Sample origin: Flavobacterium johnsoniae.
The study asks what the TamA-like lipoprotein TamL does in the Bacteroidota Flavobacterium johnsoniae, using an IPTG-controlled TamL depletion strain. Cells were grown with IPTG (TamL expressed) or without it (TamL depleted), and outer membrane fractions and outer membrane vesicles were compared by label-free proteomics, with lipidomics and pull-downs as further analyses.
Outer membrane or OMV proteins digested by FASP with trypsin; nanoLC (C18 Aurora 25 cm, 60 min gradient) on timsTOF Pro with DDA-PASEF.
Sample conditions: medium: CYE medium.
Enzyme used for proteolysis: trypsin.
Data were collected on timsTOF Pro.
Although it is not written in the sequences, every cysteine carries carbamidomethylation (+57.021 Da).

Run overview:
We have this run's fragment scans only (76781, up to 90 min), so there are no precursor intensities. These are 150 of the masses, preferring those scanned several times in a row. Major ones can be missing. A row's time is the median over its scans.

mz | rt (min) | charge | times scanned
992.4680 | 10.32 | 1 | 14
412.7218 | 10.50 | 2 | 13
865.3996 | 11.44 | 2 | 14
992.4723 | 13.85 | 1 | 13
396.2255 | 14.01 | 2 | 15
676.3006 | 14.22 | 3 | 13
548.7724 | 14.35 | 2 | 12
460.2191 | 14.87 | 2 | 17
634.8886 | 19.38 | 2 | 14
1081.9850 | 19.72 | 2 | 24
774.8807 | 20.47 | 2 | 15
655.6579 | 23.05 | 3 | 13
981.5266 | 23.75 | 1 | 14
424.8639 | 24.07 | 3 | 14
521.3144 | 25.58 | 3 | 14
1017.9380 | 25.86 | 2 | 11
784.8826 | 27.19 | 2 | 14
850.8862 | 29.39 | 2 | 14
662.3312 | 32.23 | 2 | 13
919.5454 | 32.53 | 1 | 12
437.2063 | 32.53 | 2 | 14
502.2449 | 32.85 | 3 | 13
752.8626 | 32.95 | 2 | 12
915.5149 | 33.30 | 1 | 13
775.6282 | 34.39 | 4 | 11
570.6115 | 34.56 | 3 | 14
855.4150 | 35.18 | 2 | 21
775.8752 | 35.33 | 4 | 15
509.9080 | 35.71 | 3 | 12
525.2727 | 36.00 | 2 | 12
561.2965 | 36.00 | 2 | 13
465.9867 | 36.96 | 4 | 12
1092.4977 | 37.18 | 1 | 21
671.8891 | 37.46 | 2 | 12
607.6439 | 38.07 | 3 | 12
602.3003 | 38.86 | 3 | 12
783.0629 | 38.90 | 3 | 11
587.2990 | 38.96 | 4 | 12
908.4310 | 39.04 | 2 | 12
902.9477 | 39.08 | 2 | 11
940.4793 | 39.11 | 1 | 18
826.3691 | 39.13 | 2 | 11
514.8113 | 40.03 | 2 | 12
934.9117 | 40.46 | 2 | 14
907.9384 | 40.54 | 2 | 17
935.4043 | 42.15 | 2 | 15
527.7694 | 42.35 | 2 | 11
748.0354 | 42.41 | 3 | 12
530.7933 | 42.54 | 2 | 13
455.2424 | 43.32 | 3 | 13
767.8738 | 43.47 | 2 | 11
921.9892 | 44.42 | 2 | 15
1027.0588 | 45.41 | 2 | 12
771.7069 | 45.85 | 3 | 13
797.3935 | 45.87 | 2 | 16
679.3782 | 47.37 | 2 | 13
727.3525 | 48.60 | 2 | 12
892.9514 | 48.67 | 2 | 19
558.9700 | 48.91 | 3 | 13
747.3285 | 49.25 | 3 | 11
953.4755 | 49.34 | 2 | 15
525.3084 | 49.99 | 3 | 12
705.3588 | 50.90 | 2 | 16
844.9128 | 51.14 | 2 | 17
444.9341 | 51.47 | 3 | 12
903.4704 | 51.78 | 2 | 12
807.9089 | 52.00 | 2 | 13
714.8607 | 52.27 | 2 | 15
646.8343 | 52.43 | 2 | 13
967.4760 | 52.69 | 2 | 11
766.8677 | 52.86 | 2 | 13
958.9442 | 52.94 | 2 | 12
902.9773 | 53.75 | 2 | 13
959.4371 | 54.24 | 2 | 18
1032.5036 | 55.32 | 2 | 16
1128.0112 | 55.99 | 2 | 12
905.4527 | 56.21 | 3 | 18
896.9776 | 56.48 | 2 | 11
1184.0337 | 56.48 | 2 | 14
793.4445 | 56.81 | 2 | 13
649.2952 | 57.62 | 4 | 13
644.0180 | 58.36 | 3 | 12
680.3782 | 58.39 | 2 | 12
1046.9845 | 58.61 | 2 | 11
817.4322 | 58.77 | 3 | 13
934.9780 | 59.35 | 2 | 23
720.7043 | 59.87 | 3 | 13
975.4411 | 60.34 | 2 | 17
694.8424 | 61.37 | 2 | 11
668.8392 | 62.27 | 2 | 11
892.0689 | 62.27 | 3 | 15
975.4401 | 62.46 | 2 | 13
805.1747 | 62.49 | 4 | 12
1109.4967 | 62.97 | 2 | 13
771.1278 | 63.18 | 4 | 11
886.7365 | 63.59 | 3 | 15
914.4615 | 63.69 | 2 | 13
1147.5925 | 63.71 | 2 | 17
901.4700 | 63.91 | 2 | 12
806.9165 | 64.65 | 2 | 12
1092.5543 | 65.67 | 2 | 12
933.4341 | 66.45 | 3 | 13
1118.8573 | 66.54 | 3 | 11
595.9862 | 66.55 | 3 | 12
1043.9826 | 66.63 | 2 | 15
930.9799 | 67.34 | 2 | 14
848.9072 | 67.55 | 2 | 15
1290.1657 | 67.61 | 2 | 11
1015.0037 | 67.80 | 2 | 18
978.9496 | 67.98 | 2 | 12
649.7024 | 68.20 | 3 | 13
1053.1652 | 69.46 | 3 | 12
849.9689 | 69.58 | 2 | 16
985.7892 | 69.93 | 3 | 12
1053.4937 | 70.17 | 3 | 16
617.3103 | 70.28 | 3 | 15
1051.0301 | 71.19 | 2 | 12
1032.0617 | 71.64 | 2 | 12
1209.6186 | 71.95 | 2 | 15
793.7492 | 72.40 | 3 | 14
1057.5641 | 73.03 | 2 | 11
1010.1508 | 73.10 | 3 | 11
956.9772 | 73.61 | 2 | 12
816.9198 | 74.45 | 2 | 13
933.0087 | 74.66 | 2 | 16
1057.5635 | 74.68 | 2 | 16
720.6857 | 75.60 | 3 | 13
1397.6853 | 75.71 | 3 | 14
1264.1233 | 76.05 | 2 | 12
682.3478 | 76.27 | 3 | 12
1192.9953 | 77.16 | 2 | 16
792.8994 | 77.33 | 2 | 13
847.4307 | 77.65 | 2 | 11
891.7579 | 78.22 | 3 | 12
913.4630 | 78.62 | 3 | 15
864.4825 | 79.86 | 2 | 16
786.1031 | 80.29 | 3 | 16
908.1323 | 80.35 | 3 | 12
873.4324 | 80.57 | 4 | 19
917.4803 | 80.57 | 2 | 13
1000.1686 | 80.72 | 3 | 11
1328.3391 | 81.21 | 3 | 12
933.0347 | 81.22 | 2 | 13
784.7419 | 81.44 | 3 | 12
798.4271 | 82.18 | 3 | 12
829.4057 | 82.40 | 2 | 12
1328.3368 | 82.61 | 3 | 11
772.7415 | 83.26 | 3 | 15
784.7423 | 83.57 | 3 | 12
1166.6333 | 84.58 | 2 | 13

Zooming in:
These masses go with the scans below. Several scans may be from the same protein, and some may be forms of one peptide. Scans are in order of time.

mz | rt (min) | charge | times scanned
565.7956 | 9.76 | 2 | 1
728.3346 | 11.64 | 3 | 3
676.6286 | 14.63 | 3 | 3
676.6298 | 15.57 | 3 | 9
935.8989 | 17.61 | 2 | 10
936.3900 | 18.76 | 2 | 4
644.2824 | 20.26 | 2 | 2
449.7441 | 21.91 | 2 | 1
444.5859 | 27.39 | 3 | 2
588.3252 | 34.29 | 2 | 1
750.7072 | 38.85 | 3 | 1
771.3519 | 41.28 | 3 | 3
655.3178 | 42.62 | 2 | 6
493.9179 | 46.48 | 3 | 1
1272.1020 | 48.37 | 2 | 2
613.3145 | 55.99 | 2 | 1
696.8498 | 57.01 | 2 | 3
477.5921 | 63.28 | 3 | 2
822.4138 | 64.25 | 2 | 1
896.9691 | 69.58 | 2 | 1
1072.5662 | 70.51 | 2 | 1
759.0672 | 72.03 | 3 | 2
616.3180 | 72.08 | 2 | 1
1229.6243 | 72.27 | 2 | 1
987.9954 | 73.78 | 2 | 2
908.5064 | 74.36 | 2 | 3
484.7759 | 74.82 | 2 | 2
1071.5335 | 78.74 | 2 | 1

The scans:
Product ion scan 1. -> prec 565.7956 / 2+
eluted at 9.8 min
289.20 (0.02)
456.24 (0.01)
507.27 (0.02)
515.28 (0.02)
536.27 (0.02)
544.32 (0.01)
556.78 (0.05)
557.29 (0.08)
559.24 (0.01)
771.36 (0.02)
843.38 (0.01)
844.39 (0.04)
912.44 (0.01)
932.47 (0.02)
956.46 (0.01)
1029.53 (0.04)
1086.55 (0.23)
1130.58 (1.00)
Interpretation: TPTEERELR [probable, 90%]
Protein: TonB-dependent receptor, plug (Fjoh_3092, A5FFB9)
Assignments: y8 2+ at 515.28, precursor-H2O 2+ at 556.78, precursor-NH3 2+ at 557.29, b7 at 843.38, y7 at 932.47, b8 at 956.46, y8 at 1029.53, precursor at 1130.58

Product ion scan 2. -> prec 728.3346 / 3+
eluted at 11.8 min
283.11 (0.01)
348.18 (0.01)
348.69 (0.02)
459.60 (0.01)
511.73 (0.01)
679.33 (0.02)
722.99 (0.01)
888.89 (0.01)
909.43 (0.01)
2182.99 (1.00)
Interpretation: RSYSTQGQNSTYDYSNRR [uncertain, 60%] / another sequence or form [uncertain, 40%]
Protein: Vitellogenin II (SAMN05444388_102518, A0A1M5JG88), if the peptide is right
Assignments: y5 2+ at 348.18, b9 2+ at 511.73, y15 2+ at 888.89, precursor at 2182.99

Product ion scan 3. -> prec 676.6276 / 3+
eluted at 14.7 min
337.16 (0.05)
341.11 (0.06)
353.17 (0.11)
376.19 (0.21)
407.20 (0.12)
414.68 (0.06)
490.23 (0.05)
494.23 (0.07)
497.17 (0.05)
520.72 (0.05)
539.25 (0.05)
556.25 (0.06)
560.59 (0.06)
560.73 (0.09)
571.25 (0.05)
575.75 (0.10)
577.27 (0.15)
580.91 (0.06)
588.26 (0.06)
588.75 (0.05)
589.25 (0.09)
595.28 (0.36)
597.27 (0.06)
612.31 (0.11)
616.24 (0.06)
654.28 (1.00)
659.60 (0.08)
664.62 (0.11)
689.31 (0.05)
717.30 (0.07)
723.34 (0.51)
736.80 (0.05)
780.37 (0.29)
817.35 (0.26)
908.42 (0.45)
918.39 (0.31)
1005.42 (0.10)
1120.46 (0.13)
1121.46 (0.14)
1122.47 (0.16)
Interpretation: RSYSTQGQN(deam)STYDYSNR [secure, 98%]
Protein: Vitellogenin II (SAMN05444388_102518, A0A1M5JG88)
Assignments: b6-H2O 2+ at 353.17, y3 at 376.19, b3 at 407.20, b4 at 494.23, y4 at 539.25, y9 2+ at 560.73, b5-H2O at 577.27, b5 at 595.28, b11-H2O 2+ at 597.27, y10-NH3 2+ at 616.24, y5 at 654.28, y12 2+ at 717.30, b6 at 723.34, b13-NH3 2+ at 736.80, b7 at 780.37, y6 at 817.35, b8 at 908.42, y7 at 918.39, y8 at 1005.42, y9 at 1120.46, y9 iso1 at 1121.46, y9 iso2 at 1122.47

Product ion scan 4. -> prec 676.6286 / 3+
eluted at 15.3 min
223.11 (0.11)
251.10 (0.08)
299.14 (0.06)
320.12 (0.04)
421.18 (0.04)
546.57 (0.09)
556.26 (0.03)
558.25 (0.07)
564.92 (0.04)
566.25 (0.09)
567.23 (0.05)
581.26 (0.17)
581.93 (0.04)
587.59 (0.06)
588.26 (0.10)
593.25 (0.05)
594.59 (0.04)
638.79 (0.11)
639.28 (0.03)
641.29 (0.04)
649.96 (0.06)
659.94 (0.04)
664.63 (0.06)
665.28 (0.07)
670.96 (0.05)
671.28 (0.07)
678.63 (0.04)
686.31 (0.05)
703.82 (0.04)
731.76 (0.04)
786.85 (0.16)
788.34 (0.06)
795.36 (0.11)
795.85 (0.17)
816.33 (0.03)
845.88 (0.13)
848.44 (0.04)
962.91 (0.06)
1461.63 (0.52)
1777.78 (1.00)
Interpretation: SYSTQGQN(deam)STYDYSNRR [favoured, 80%] / SYSTQGQ(deam)NSTYDYSNRR [outside chance, 5%] / another sequence or form [outside chance, 15%]
Too few site-determining ions to place the modification firmly.
Protein: Vitellogenin II (SAMN05444388_102518, A0A1M5JG88)
Assignments under the best match: a2 at 223.11, b2 at 251.10, b3-H2O at 320.12, b5 at 567.23, y9 2+ at 581.26, y10 2+ at 638.79, precursor-NH3 3+ at 670.96, y13-NH3 2+ at 786.85, y13 2+ at 795.36, y13 2+ iso1 at 795.85, y14 2+ at 845.88, y12 at 1461.63, y15 at 1777.78

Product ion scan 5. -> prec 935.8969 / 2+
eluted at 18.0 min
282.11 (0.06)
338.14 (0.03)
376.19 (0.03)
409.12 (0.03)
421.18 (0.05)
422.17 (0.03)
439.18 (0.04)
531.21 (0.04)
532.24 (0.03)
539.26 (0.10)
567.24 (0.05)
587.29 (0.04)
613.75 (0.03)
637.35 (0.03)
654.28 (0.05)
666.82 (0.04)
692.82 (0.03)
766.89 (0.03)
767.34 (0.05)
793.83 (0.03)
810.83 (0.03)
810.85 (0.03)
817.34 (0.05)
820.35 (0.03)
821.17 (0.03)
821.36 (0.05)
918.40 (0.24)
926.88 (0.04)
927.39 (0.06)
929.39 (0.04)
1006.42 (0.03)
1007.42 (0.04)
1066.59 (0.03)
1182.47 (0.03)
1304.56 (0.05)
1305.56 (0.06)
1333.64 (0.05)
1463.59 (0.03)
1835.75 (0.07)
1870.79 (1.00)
Compared with scan 3, this peptide measures about 157.08 Da lighter. Shared peaks include that scan's y3, y4, y5, y6 and y7.
Interpretation: SYSTQGQNSTYDYSNR [secure, 99%]
Protein: Vitellogenin II (SAMN05444388_102518, A0A1M5JG88)
Assignments: b3 at 338.14, y3 at 376.19, b4-H2O at 421.18, b4 at 439.18, y4 at 539.26, b5 at 567.24, y5 at 654.28, y13 2+ at 767.34, y14 2+ at 810.85, y6 at 817.34, y7 at 918.40, precursor-H2O 2+ at 926.88, precursor-NH3 2+ at 927.39, y11 at 1304.56, y11 iso1 at 1305.56, precursor at 1870.79

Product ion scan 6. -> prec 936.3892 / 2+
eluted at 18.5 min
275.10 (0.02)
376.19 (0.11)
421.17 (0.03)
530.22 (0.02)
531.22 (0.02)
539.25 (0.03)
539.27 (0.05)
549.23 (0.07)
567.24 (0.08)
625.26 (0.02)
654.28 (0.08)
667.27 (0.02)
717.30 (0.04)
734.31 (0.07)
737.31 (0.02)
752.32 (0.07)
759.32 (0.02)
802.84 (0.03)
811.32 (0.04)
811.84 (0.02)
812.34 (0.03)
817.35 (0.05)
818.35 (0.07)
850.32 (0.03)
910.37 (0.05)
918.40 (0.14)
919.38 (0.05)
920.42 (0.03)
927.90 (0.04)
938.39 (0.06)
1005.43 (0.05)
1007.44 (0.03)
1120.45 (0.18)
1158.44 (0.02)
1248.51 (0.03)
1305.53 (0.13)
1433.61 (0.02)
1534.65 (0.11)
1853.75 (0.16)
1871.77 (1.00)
Compared with scan 5, this peptide measures about 0.98 Da heavier. Shared peaks include that scan's b5, y3, y4, y5, y6 and y7. Moved by the same mass: scan 5's y11 to 1305.53.
Interpretation: SYSTQGQN(deam)STYDYSNR [secure, 99%]
Protein: Vitellogenin II (SAMN05444388_102518, A0A1M5JG88)
Assignments: y3 at 376.19, b4-H2O at 421.17, y4 at 539.25, b5-H2O at 549.23, b5 at 567.24, y5 at 654.28, y12 2+ at 717.30, b7-H2O at 734.31, b7 at 752.32, y13-NH3 2+ at 759.32, y14-NH3 2+ at 802.84, y6 at 817.35, b8-NH3 at 850.32, y7 at 918.40, y8 at 1005.43, y9 at 1120.45, y10 at 1248.51, y11 at 1305.53, y12 at 1433.61, y13 at 1534.65, precursor at 1871.77

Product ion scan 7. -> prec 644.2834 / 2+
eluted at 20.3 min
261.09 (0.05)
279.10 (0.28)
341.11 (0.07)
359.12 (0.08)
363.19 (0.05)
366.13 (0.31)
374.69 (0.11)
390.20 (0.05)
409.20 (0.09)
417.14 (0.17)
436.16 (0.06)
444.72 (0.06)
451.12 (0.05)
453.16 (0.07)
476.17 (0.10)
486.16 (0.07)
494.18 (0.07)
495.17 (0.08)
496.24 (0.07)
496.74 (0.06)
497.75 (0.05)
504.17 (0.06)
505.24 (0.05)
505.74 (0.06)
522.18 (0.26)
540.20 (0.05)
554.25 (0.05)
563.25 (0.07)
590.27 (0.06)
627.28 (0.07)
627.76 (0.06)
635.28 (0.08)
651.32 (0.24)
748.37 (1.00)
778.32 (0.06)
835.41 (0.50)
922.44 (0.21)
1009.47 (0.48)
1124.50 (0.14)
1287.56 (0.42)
Interpretation: YDSSSPNFTNR [secure, 99%]
Protein: Vitellogenin II (SAMN05444388_102518, A0A1M5JG88)
Assignments: b2-H2O at 261.09, b2 at 279.10, b3 at 366.13, y6 2+ at 374.69, y3 at 390.20, y7-H2O 2+ at 409.20, b4 at 453.16, y9-H2O 2+ at 496.24, y9-NH3 2+ at 496.74, y9 2+ at 505.24, b5-H2O at 522.18, b5 at 540.20, precursor-H2O 2+ at 635.28, y5 at 651.32, y6 at 748.37, y7 at 835.41, y8 at 922.44, y9 at 1009.47, y10 at 1124.50, precursor at 1287.56

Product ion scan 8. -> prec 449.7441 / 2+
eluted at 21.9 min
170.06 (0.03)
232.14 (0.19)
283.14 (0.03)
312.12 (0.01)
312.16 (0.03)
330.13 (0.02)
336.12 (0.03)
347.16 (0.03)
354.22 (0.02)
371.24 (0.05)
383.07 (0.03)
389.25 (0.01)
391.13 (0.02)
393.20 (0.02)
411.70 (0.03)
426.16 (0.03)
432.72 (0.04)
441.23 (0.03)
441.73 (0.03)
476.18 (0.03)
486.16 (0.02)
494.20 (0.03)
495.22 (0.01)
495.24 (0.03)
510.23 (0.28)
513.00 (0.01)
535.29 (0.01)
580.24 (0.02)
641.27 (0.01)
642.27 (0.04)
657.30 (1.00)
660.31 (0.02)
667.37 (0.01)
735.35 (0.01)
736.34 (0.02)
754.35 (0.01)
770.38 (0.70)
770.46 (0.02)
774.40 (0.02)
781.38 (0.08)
Interpretation: KLFYDGR [secure, 99%]
Protein: Cytochrome c peroxidase (SAMN05444388_102589, A0A1M6WM85)
Assignments: y2 at 232.14, y3 at 347.16, b3-H2O at 371.24, b3 at 389.25, int(FYD) at 426.16, precursor-NH3 2+ at 441.23, precursor-NH3 2+ iso1 at 441.73, y4 at 510.23, b4-NH3 at 535.29, y5 at 657.30, y6 at 770.38

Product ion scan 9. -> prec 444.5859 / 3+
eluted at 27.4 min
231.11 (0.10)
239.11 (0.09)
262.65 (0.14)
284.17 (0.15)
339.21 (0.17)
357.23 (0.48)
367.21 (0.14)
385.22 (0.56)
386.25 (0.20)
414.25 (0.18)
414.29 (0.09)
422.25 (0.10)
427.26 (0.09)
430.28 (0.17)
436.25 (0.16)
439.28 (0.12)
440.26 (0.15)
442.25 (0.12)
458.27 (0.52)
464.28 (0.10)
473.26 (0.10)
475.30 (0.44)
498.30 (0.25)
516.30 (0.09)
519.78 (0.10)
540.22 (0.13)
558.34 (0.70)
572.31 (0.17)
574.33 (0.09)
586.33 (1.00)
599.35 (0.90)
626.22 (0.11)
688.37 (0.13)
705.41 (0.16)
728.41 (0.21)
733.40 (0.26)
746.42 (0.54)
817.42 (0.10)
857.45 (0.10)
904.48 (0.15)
Interpretation: RISTQFTLTHK [secure, 99%]
Protein: TonB-dependent receptor, plug (Fjoh_3092, A5FFB9)
Assignments: int(TH) at 239.11, y2 at 284.17, b3 at 357.23, y3 at 385.22, a4 at 430.28, b4-H2O at 440.26, b4 at 458.27, y4 at 498.30, a5 at 558.34, b5 at 586.33, y5 at 599.35, y6-H2O at 728.41, b6 at 733.40, y6 at 746.42, b7-NH3 at 817.42, y7-NH3 at 857.45

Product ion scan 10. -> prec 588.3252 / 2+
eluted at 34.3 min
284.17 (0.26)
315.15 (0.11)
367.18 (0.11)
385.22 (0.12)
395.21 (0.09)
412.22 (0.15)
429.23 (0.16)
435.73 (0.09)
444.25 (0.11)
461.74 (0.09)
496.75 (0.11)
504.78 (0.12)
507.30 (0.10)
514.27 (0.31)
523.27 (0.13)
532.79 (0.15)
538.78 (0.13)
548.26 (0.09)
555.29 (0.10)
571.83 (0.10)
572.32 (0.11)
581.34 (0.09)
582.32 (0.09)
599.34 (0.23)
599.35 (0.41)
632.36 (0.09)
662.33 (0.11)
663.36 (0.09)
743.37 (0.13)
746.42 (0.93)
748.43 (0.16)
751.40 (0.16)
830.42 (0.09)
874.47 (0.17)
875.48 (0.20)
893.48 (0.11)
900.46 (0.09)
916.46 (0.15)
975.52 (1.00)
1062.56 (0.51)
Against scan 9, this peptide measures about 156.10 Da lighter. The peaks in common include scan 9's y2, y3, y5 and y6.
Interpretation: ISTQFTLTHK [secure, 99%]
Protein: TonB-dependent receptor, plug (Fjoh_3092, A5FFB9)
Assignments: y2 at 284.17, y3 at 385.22, b4-H2O at 412.22, y7-NH3 2+ at 429.23, y9-NH3 2+ at 523.27, y5-H2O at 581.34, y5-NH3 at 582.32, y5 at 599.35, y6 at 746.42, y7 at 874.47, y8 at 975.52, y9 at 1062.56

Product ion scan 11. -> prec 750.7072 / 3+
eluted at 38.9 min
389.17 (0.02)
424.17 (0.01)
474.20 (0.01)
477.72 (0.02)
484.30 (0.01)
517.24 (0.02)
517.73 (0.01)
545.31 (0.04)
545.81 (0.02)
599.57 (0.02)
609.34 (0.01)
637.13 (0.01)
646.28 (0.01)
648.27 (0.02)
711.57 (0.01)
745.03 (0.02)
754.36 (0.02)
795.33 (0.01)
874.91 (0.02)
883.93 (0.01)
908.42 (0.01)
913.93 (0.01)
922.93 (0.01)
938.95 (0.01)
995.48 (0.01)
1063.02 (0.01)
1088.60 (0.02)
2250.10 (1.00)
Interpretation: DRDSATNSVSEPFVKDQINK [probable, 90%]
Protein: Uncharacterized protein (SAMN05444388_10424, A0A1M5M2F8)
Assignments: b8 2+ at 424.17, b4 at 474.20, b10 2+ at 517.24, y10 2+ at 609.34, b6 at 646.28, precursor-NH3 3+ at 745.03, b16 2+ at 874.91, b17 2+ at 938.95, b18 2+ at 995.48, y9 at 1088.60, precursor at 2250.10

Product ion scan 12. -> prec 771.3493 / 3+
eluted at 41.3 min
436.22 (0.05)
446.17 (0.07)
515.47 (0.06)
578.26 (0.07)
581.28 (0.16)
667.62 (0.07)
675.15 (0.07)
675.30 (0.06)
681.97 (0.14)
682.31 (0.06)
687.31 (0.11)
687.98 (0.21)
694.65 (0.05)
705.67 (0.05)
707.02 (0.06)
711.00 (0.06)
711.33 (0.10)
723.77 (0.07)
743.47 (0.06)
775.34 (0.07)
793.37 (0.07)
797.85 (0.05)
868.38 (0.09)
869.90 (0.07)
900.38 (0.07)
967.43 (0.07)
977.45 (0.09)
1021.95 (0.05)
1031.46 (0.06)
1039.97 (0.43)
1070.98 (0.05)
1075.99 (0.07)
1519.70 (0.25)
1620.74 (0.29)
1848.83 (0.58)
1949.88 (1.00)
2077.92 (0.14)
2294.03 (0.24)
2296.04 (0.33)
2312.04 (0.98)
Interpretation: unassigned

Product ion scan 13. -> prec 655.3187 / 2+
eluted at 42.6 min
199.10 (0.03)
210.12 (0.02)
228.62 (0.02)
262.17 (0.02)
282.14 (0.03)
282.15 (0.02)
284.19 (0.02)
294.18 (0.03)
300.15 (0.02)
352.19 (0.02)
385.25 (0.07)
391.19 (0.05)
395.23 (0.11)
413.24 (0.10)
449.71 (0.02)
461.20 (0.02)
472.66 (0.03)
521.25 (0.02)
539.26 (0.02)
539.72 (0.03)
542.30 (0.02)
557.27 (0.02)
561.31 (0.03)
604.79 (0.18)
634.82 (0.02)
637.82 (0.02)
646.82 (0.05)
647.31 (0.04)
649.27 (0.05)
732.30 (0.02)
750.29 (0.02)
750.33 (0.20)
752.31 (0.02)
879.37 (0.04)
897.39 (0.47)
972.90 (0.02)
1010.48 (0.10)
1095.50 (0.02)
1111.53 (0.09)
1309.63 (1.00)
Interpretation: TPTIFTEESER [secure, 99%]
Protein: TonB-dependent receptor, plug (Fjoh_3092, A5FFB9)
Assignments: b3 at 300.15, a4 at 385.25, y3 at 391.19, b4-H2O at 395.23, b4 at 413.24, b5-H2O at 542.30, y10 2+ at 604.79, y5 at 649.27, y6 at 750.33, y7 at 897.39, y8 at 1010.48, y9 at 1111.53, precursor at 1309.63

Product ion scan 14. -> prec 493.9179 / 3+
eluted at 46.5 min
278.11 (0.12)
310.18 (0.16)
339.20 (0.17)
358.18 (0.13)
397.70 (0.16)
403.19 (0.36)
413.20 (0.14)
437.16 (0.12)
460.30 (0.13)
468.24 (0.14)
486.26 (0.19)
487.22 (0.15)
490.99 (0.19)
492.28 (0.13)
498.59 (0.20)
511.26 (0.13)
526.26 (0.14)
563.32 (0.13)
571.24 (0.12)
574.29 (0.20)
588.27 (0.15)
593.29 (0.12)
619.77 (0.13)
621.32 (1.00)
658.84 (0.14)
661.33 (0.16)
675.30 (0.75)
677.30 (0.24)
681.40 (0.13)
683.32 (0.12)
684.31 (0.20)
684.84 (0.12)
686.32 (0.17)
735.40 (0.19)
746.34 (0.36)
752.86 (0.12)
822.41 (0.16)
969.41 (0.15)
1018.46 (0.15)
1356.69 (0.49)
Interpretation: YKVTELASDYYK [secure, 99%]
Protein: Cytochrome c peroxidase (SAMN05444388_102589, A0A1M6WM85)
Assignments: y2 at 310.18, int(ASDY) at 437.16, b4 at 492.28, y4-NH3 at 571.24, y4 at 588.27, b5 at 621.32, y11 2+ at 658.84, y5 at 675.30, y6 at 746.34

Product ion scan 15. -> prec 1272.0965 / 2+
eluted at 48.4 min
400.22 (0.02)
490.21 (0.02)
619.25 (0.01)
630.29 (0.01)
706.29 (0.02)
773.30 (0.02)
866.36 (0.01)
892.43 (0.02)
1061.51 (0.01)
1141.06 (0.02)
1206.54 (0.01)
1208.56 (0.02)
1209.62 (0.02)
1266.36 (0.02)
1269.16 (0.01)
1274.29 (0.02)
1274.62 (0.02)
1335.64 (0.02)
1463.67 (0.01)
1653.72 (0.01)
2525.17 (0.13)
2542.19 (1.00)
Interpretation: MMLNESTGIQTQQTSATSGNSSIR at M+1 [uncertain, 55%] / MMLNESTGIQTQ(deam)QTSATSGNSSIR [outside chance, 5%] / another sequence or form [uncertain, 40%]
The 1 Da shift has two readings: isotope or deamidation.
Protein: TonB-dependent receptor, plug (Fjoh_3092, A5FFB9), if the peptide is right
Assignments under the best match: b4 at 490.21, b5 at 619.25, b6 at 706.29, y9 at 892.43, b11 at 1206.54, y12 at 1208.56

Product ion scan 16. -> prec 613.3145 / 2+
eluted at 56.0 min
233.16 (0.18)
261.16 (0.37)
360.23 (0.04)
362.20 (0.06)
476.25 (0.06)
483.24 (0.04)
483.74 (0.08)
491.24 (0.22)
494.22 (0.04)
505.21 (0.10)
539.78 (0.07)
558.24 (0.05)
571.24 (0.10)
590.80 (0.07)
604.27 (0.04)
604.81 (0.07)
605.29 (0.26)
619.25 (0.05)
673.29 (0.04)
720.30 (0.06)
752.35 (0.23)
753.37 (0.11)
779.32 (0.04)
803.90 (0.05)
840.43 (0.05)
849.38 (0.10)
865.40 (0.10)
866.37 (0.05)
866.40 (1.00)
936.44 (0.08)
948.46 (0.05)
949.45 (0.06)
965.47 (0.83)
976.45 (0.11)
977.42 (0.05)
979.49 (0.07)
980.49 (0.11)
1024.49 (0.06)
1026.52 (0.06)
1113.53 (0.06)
Interpretation: LFVNFNENTK [secure, 99%]
Protein: TonB-dependent receptor, plug (Fjoh_3092, A5FFB9)
Assignments: a2 at 233.16, b2 at 261.16, b3 at 360.23, y3 at 362.20, y8 2+ at 483.24, y4 at 491.24, precursor-NH3 2+ at 604.81, y5 at 605.29, y6 at 752.35, y7-NH3 at 849.38, y7 at 866.40, y8-NH3 at 948.46, y8 at 965.47

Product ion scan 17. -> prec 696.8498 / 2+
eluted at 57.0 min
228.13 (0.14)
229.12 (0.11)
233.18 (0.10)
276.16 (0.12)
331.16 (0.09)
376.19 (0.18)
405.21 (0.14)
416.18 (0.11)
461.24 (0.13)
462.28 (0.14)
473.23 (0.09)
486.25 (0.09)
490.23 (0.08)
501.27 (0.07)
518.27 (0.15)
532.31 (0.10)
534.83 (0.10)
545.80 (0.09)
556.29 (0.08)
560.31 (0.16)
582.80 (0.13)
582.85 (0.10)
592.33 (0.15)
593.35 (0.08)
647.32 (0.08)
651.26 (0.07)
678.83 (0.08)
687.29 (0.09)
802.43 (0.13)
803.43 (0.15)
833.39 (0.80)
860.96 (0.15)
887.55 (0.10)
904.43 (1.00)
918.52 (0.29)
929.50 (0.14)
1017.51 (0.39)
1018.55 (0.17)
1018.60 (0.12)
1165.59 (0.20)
Interpretation: VEFIAGEELEEK [secure, 99%]
Protein: TonB-dependent receptor, plug (Fjoh_3092, A5FFB9)
Assignments: b2 at 229.12, y2 at 276.16, b3 at 376.19, int(EFIA) at 461.24, y4 at 518.27, a5 at 532.31, b5 at 560.31, y10 2+ at 582.80, y5 at 647.32, y7 at 833.39, y8 at 904.43, y9 at 1017.51

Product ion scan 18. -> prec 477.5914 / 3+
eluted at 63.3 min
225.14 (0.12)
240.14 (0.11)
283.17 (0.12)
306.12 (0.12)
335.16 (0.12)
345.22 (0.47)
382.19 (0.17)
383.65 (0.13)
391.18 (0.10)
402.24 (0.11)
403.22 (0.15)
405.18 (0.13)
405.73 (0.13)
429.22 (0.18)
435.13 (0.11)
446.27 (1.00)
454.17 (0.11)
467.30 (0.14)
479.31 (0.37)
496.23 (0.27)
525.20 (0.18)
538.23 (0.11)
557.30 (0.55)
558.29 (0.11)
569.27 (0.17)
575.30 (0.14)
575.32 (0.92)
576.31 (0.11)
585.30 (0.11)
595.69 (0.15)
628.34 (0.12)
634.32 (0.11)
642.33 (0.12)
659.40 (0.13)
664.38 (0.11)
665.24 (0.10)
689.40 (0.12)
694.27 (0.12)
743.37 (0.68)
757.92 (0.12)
Interpretation: AKEWLDIETGLR [probable, 90%]
Protein: TonB-dependent receptor, plug (Fjoh_3092, A5FFB9)
Assignments: y3 at 345.22, y4 at 446.27, y5-H2O at 557.30, y5-NH3 at 558.29, y5 at 575.32, b5 at 628.34, b6 at 743.37

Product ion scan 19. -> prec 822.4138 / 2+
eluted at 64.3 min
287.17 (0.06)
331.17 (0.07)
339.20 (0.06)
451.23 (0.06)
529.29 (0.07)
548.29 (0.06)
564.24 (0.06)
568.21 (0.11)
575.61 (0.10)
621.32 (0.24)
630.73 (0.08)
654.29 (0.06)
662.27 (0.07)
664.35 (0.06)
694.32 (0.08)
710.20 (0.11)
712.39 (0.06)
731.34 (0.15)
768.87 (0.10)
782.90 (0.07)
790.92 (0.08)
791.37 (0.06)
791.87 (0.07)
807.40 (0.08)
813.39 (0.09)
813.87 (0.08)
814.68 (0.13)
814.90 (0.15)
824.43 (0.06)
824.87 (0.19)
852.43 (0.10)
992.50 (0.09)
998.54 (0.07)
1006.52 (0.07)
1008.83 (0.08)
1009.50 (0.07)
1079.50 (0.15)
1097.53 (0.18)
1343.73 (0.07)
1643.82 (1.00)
Interpretation: ALSQFM(ox)VMVVSSNSK [uncertain, 55%] / another sequence or form [uncertain, 45%]
Protein: Cytochrome c peroxidase (SAMN05444388_102589, A0A1M6WM85), if the peptide is right
Assignments: y3-NH3 at 331.17, y6 at 621.32, b6 at 694.32, precursor-H2O 2+ at 813.39, y10-H2O at 1079.50, y10 at 1097.53, precursor at 1643.82

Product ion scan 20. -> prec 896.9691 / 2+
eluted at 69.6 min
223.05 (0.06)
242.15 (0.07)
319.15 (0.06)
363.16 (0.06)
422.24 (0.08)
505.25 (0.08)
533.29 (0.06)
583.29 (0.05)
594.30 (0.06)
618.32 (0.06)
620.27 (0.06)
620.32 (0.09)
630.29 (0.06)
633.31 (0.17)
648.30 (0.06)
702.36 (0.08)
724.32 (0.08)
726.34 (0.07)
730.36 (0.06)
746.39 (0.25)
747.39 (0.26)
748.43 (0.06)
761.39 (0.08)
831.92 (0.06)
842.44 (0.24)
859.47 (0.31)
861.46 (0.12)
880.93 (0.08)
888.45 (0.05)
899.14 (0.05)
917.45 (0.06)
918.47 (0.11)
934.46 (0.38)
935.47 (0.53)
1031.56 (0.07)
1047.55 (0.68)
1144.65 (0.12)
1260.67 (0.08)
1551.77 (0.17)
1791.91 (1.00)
Interpretation: IQYQNVLPINSDFNK [probable, 90%]
Protein: TonB-dependent receptor, plug (Fjoh_3092, A5FFB9)
Assignments: b2 at 242.15, y4-H2O at 505.25, b5-NH3 at 630.29, y6 at 724.32, b6 at 746.39, y14-NH3 2+ at 831.92, b7-NH3 at 842.44, b7 at 859.47, precursor-NH3 2+ at 888.45, y8-NH3 at 917.45, y8 at 934.46, y9 at 1047.55, y11 at 1260.67, y13 at 1551.77

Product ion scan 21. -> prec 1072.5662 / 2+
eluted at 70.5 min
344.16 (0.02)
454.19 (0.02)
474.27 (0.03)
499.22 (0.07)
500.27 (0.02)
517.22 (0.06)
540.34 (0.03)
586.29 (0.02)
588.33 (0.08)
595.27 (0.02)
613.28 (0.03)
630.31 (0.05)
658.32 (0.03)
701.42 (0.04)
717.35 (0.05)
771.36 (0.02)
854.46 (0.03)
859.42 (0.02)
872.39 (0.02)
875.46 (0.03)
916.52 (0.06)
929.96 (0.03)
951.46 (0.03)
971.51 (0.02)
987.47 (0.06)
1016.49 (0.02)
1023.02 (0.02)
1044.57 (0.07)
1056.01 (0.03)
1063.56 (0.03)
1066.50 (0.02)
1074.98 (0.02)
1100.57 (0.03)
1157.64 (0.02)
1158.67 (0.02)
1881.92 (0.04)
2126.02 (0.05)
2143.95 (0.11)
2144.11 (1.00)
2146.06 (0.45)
Interpretation: TTAENISAAQIQSQIDVLNK [secure, 99%]
Protein: Pregnancy-associated plasma protein-A (SAMN05444388_10267, A0A1M5IEJ9)
Assignments: b5-H2O at 499.22, b5 at 517.22, y5 at 588.33, b6-NH3 at 613.28, b6 at 630.31, y6 at 701.42, b7 at 717.35, b8-NH3 at 771.36, b9 at 859.42, y8 at 916.52, y18 2+ at 971.51, b10 at 987.47, y9 at 1044.57, precursor-H2O 2+ at 1063.56, b11 at 1100.57, y10 at 1157.64, precursor at 2144.11

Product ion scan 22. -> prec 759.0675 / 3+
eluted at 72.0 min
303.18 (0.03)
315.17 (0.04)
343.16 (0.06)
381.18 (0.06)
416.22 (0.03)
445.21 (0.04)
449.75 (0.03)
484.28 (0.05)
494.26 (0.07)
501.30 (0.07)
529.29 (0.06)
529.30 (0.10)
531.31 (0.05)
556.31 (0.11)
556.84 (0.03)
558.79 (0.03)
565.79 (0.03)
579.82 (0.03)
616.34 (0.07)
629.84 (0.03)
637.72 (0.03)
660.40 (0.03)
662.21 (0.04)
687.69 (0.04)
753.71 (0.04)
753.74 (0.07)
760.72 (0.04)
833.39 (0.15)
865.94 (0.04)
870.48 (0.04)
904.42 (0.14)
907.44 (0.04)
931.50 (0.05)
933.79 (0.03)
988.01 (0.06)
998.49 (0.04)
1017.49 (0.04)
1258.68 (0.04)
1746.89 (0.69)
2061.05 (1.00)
Against scan 17, the neutral mass is about 882.50 Da heavier. Recurring here: that scan's y7 and y8. Moved by the same mass: that scan's b3 to 1258.68 (b11 here).
Interpretation: TISNIPTRVEFIAGEELEEK [probable, 90%]
Protein: TonB-dependent receptor, plug (Fjoh_3092, A5FFB9)
Assignments: int(ISN) at 315.17, b4 at 416.22, b5 at 529.30, b10 2+ at 556.31, b11 2+ at 629.84, y7 at 833.39, y8 at 904.42, b11 at 1258.68, y15 at 1746.89, y18 at 2061.05

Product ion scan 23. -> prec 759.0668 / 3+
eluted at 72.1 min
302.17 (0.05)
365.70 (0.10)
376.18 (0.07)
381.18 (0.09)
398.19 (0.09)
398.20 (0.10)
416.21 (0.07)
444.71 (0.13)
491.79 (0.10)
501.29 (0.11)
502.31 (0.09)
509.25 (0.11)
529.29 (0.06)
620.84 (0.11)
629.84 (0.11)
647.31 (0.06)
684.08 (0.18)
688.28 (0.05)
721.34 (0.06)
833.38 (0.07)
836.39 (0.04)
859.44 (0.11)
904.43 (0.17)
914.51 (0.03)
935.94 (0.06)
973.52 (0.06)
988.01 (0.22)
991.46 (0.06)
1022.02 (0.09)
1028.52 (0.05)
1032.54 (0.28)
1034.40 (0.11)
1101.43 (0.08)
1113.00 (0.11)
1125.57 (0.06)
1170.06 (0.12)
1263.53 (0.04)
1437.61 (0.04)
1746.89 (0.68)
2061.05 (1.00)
The same precursor as scan 22 and at about the same time. Shared peaks include scan 22's b4, b5, b11 2+, y7, y8, y15 and y18.
Interpretation: TISNIPTRVEFIAGEELEEK [probable, 90%]
Protein: TonB-dependent receptor, plug (Fjoh_3092, A5FFB9)
Assignments: b3 at 302.17, int(VEF) at 376.18, b4-H2O at 398.20, b4 at 416.21, b9 2+ at 491.79, y9 2+ at 509.25, b5 at 529.29, b11-H2O 2+ at 620.84, b11 2+ at 629.84, y11 2+ at 647.31, y7 at 833.38, y8 at 904.43, y18-H2O 2+ at 1022.02, y15 at 1746.89, y18 at 2061.05

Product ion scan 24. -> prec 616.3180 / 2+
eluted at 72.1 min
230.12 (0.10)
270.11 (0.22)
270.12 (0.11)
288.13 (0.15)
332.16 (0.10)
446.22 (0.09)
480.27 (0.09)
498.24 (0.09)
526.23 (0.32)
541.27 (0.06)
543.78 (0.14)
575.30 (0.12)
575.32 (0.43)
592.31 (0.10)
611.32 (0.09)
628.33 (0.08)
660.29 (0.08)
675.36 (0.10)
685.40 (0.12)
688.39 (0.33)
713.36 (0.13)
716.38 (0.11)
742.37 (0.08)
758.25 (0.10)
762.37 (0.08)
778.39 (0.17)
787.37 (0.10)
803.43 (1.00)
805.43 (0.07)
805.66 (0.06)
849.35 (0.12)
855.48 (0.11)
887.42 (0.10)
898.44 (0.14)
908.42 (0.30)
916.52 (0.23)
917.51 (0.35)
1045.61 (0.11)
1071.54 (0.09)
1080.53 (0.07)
Interpretation: EWLDIETGLR [secure, 99%]
Protein: TonB-dependent receptor, plug (Fjoh_3092, A5FFB9)
Assignments: a2 at 288.13, b4-H2O at 526.23, y5 at 575.32, y6 at 688.39, y7 at 803.43, b7 at 887.42, y8 at 916.52

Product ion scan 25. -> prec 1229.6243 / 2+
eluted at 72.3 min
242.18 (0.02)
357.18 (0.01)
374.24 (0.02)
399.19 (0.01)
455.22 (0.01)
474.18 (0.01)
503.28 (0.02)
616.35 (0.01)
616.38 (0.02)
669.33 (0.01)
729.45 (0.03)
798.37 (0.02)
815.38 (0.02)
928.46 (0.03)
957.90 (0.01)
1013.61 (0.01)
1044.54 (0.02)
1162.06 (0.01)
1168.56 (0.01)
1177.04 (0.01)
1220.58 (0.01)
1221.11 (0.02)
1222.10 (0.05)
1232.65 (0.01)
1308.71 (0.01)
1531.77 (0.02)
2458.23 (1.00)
Interpretation: IEETNEVLSSDNNGNIIIENLK [probable, 90%]
Protein: TonB-dependent receptor, plug (Fjoh_3092, A5FFB9)
Assignments: y3 at 374.24, b4-H2O at 455.22, y4 at 503.28, y5 at 616.38, y6 at 729.45, b7-NH3 at 798.37, b7 at 815.38, b8 at 928.46, y9 at 1013.61, precursor-NH3 2+ at 1221.11, precursor at 2458.23

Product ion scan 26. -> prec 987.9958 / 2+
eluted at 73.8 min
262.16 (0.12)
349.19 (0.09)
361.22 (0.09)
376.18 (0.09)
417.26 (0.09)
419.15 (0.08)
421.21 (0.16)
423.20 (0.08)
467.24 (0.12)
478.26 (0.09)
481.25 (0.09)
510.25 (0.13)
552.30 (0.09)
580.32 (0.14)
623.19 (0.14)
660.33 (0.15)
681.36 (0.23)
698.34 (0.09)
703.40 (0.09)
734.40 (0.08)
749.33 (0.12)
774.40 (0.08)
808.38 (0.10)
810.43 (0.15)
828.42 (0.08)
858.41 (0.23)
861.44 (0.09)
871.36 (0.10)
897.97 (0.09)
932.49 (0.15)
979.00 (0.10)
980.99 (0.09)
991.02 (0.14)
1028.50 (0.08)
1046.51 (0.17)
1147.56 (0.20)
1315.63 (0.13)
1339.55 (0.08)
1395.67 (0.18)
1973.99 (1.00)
Interpretation: LFVGYTFTDASIDNNGIK [probable, 90%]
Protein: TonB-dependent receptor, plug (Fjoh_3092, A5FFB9)
Assignments: b4 at 417.26, b5 at 580.32, y6 at 660.33, b6 at 681.36, y13 2+ at 698.34, y15 2+ at 808.38, b7-H2O at 810.43, b7 at 828.42, precursor-H2O 2+ at 979.00, y10-H2O at 1028.50, y10 at 1046.51, y11 at 1147.56, y13 at 1395.67

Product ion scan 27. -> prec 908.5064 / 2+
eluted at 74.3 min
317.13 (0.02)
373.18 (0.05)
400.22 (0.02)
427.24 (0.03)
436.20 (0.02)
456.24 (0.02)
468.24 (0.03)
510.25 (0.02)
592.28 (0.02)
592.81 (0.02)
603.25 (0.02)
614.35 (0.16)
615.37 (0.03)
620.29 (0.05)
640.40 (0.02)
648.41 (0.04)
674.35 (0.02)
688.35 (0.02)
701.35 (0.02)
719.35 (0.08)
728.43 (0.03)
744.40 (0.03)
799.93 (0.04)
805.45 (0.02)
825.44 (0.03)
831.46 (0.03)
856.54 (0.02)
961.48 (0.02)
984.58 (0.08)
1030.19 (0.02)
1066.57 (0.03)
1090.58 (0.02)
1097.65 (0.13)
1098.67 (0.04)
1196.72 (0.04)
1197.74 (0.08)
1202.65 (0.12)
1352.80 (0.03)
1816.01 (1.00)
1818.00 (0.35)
Interpretation: VGCFGVVLEKIPADLAK [secure, 99%]
Protein: 3-methyl-2-oxobutanoate hydroxymethyltransferase (panB, A5FAQ5)
Assignments: b3 at 317.13, int(PADLA) at 468.24, y6 at 614.35, b6 at 620.29, b7-H2O at 701.35, b7 at 719.35, b15 2+ at 799.93, b9 at 961.48, y9 at 984.58, y10 at 1097.65, y11 at 1196.72, b11 at 1202.65, y13 at 1352.80, precursor at 1816.01

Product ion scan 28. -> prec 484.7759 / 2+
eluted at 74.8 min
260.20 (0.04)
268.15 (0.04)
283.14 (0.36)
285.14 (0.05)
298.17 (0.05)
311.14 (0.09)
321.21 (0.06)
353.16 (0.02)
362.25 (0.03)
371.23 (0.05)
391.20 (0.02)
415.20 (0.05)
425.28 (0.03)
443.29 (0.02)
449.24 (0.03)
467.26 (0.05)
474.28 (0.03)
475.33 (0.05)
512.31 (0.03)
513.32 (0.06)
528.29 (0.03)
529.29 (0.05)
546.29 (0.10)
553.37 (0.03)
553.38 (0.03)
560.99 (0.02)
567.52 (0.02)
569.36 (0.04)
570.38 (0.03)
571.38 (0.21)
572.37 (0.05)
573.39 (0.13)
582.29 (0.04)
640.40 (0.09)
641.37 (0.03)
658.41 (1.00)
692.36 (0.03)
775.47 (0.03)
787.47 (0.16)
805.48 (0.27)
Interpretation: YFGDLLIK [favoured, 80%] / another sequence or form [outside chance, 20%]
Protein: Uncharacterized protein (SAMN05444388_11448, A0A1M5UM26), if the peptide is right
Assignments: y2 at 260.20, a2 at 283.14, b2 at 311.14, y6-H2O at 640.40, y6 at 658.41, y7-H2O at 787.47, y7 at 805.48

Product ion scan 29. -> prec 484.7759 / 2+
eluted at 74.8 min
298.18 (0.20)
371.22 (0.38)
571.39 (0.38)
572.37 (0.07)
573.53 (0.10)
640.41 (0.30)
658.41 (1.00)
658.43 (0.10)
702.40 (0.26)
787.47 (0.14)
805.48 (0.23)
Interpretation: YFGDLLIK [probable, 90%]
Protein: Uncharacterized protein (SAMN05444388_11448, A0A1M5UM26)
Assignments: y6-H2O at 640.41, y6 at 658.41, y7-H2O at 787.47, y7 at 805.48

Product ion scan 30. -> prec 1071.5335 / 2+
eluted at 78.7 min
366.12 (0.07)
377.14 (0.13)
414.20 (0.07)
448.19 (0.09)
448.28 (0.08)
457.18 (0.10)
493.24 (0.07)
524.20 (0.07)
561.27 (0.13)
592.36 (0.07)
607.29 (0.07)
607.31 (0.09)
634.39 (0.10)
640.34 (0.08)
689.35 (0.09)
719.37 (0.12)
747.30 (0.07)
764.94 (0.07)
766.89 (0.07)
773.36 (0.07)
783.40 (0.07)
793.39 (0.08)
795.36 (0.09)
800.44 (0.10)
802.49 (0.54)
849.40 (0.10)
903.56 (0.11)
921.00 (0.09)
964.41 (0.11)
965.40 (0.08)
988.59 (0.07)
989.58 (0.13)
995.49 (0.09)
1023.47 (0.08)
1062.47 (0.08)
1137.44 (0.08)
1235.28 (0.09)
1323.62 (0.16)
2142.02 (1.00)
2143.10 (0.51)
Interpretation: DFNALNSDYNSVPALFAGVK [probable, 90%]
Protein: Pregnancy-associated plasma protein-A (SAMN05444388_10267, A0A1M5IEJ9)
Assignments: b3 at 377.14, b4 at 448.19, b5 at 561.27, y6 at 634.39, y8 at 802.49, y10 at 988.59, b10-NH3 at 1137.44

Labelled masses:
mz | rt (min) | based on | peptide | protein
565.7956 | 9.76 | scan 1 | TPTEERELR | TonB-dependent receptor, plug (A5FFB9)
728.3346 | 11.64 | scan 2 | RSYSTQGQNSTYDYSNRR (uncertain) | Vitellogenin II (A0A1M5JG88), if the peptide is right
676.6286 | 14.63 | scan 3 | RSYSTQGQN(deam)STYDYSNR | Vitellogenin II (A0A1M5JG88)
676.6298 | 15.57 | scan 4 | SYSTQGQN(deam)STYDYSNRR (site uncertain) | Vitellogenin II (A0A1M5JG88)
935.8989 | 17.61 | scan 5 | SYSTQGQNSTYDYSNR | Vitellogenin II (A0A1M5JG88)
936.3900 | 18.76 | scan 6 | SYSTQGQN(deam)STYDYSNR | Vitellogenin II (A0A1M5JG88)
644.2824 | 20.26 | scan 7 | YDSSSPNFTNR | Vitellogenin II (A0A1M5JG88)
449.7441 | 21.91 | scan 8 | KLFYDGR | Cytochrome c peroxidase (A0A1M6WM85)
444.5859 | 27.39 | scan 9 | RISTQFTLTHK | TonB-dependent receptor, plug (A5FFB9)
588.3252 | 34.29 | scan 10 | ISTQFTLTHK | TonB-dependent receptor, plug (A5FFB9)
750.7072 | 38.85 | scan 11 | DRDSATNSVSEPFVKDQINK | Uncharacterized protein (A0A1M5M2F8)
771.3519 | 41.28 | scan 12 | no label | -
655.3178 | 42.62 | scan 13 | TPTIFTEESER | TonB-dependent receptor, plug (A5FFB9)
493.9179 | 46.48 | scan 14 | YKVTELASDYYK | Cytochrome c peroxidase (A0A1M6WM85)
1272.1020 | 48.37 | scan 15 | MMLNESTGIQTQQTSATSGNSSIR at M+1 (uncertain) | TonB-dependent receptor, plug (A5FFB9), if the peptide is right
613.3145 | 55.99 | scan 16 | LFVNFNENTK | TonB-dependent receptor, plug (A5FFB9)
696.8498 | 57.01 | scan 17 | VEFIAGEELEEK | TonB-dependent receptor, plug (A5FFB9)
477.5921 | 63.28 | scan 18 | AKEWLDIETGLR | TonB-dependent receptor, plug (A5FFB9)
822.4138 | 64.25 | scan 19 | ALSQFM(ox)VMVVSSNSK (uncertain) | Cytochrome c peroxidase (A0A1M6WM85), if the peptide is right
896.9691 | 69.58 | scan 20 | IQYQNVLPINSDFNK | TonB-dependent receptor, plug (A5FFB9)
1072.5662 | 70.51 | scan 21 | TTAENISAAQIQSQIDVLNK | Pregnancy-associated plasma protein-A (A0A1M5IEJ9)
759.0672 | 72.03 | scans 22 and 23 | TISNIPTRVEFIAGEELEEK | TonB-dependent receptor, plug (A5FFB9)
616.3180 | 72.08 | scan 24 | EWLDIETGLR | TonB-dependent receptor, plug (A5FFB9)
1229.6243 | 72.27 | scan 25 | IEETNEVLSSDNNGNIIIENLK | TonB-dependent receptor, plug (A5FFB9)
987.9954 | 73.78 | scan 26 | LFVGYTFTDASIDNNGIK | TonB-dependent receptor, plug (A5FFB9)
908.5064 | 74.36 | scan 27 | VGCFGVVLEKIPADLAK | panB
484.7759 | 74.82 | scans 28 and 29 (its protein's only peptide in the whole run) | YFGDLLIK | Uncharacterized protein (A0A1M5UM26) (rests on one peptide)
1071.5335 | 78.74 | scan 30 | DFNALNSDYNSVPALFAGVK | Pregnancy-associated plasma protein-A (A0A1M5IEJ9)

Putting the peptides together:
- Scans 1, 9, 10, 13, 16, 17, 18, 20, 22, 23, 24, 25 and 26: 12 peptides of TonB-dependent receptor, plug (Fjoh_3092, A5FFB9). These scans cover residues 43-64, 121-140, 238-246, 306-315, 353-363, 451-462, 499-524 and 599-616 of its 726 residues. Scan 15 may belong here too.
- Scans 3, 4, 5, 6 and 7: 4 peptides of Vitellogenin II (SAMN05444388_102518, A0A1M5JG88). These scans cover residues 256-284 of its 343 residues. Scan 2 may belong here too.
- Scans 8 and 14: 2 peptides of Cytochrome c peroxidase (SAMN05444388_102589, A0A1M6WM85). These scans cover residues 61-67 and 252-263 of its 347 residues. Scan 19 may belong here too.
- Scans 21 and 30: 2 peptides of Pregnancy-associated plasma protein-A (SAMN05444388_10267, A0A1M5IEJ9). These scans cover residues 91-130 of its 318 residues.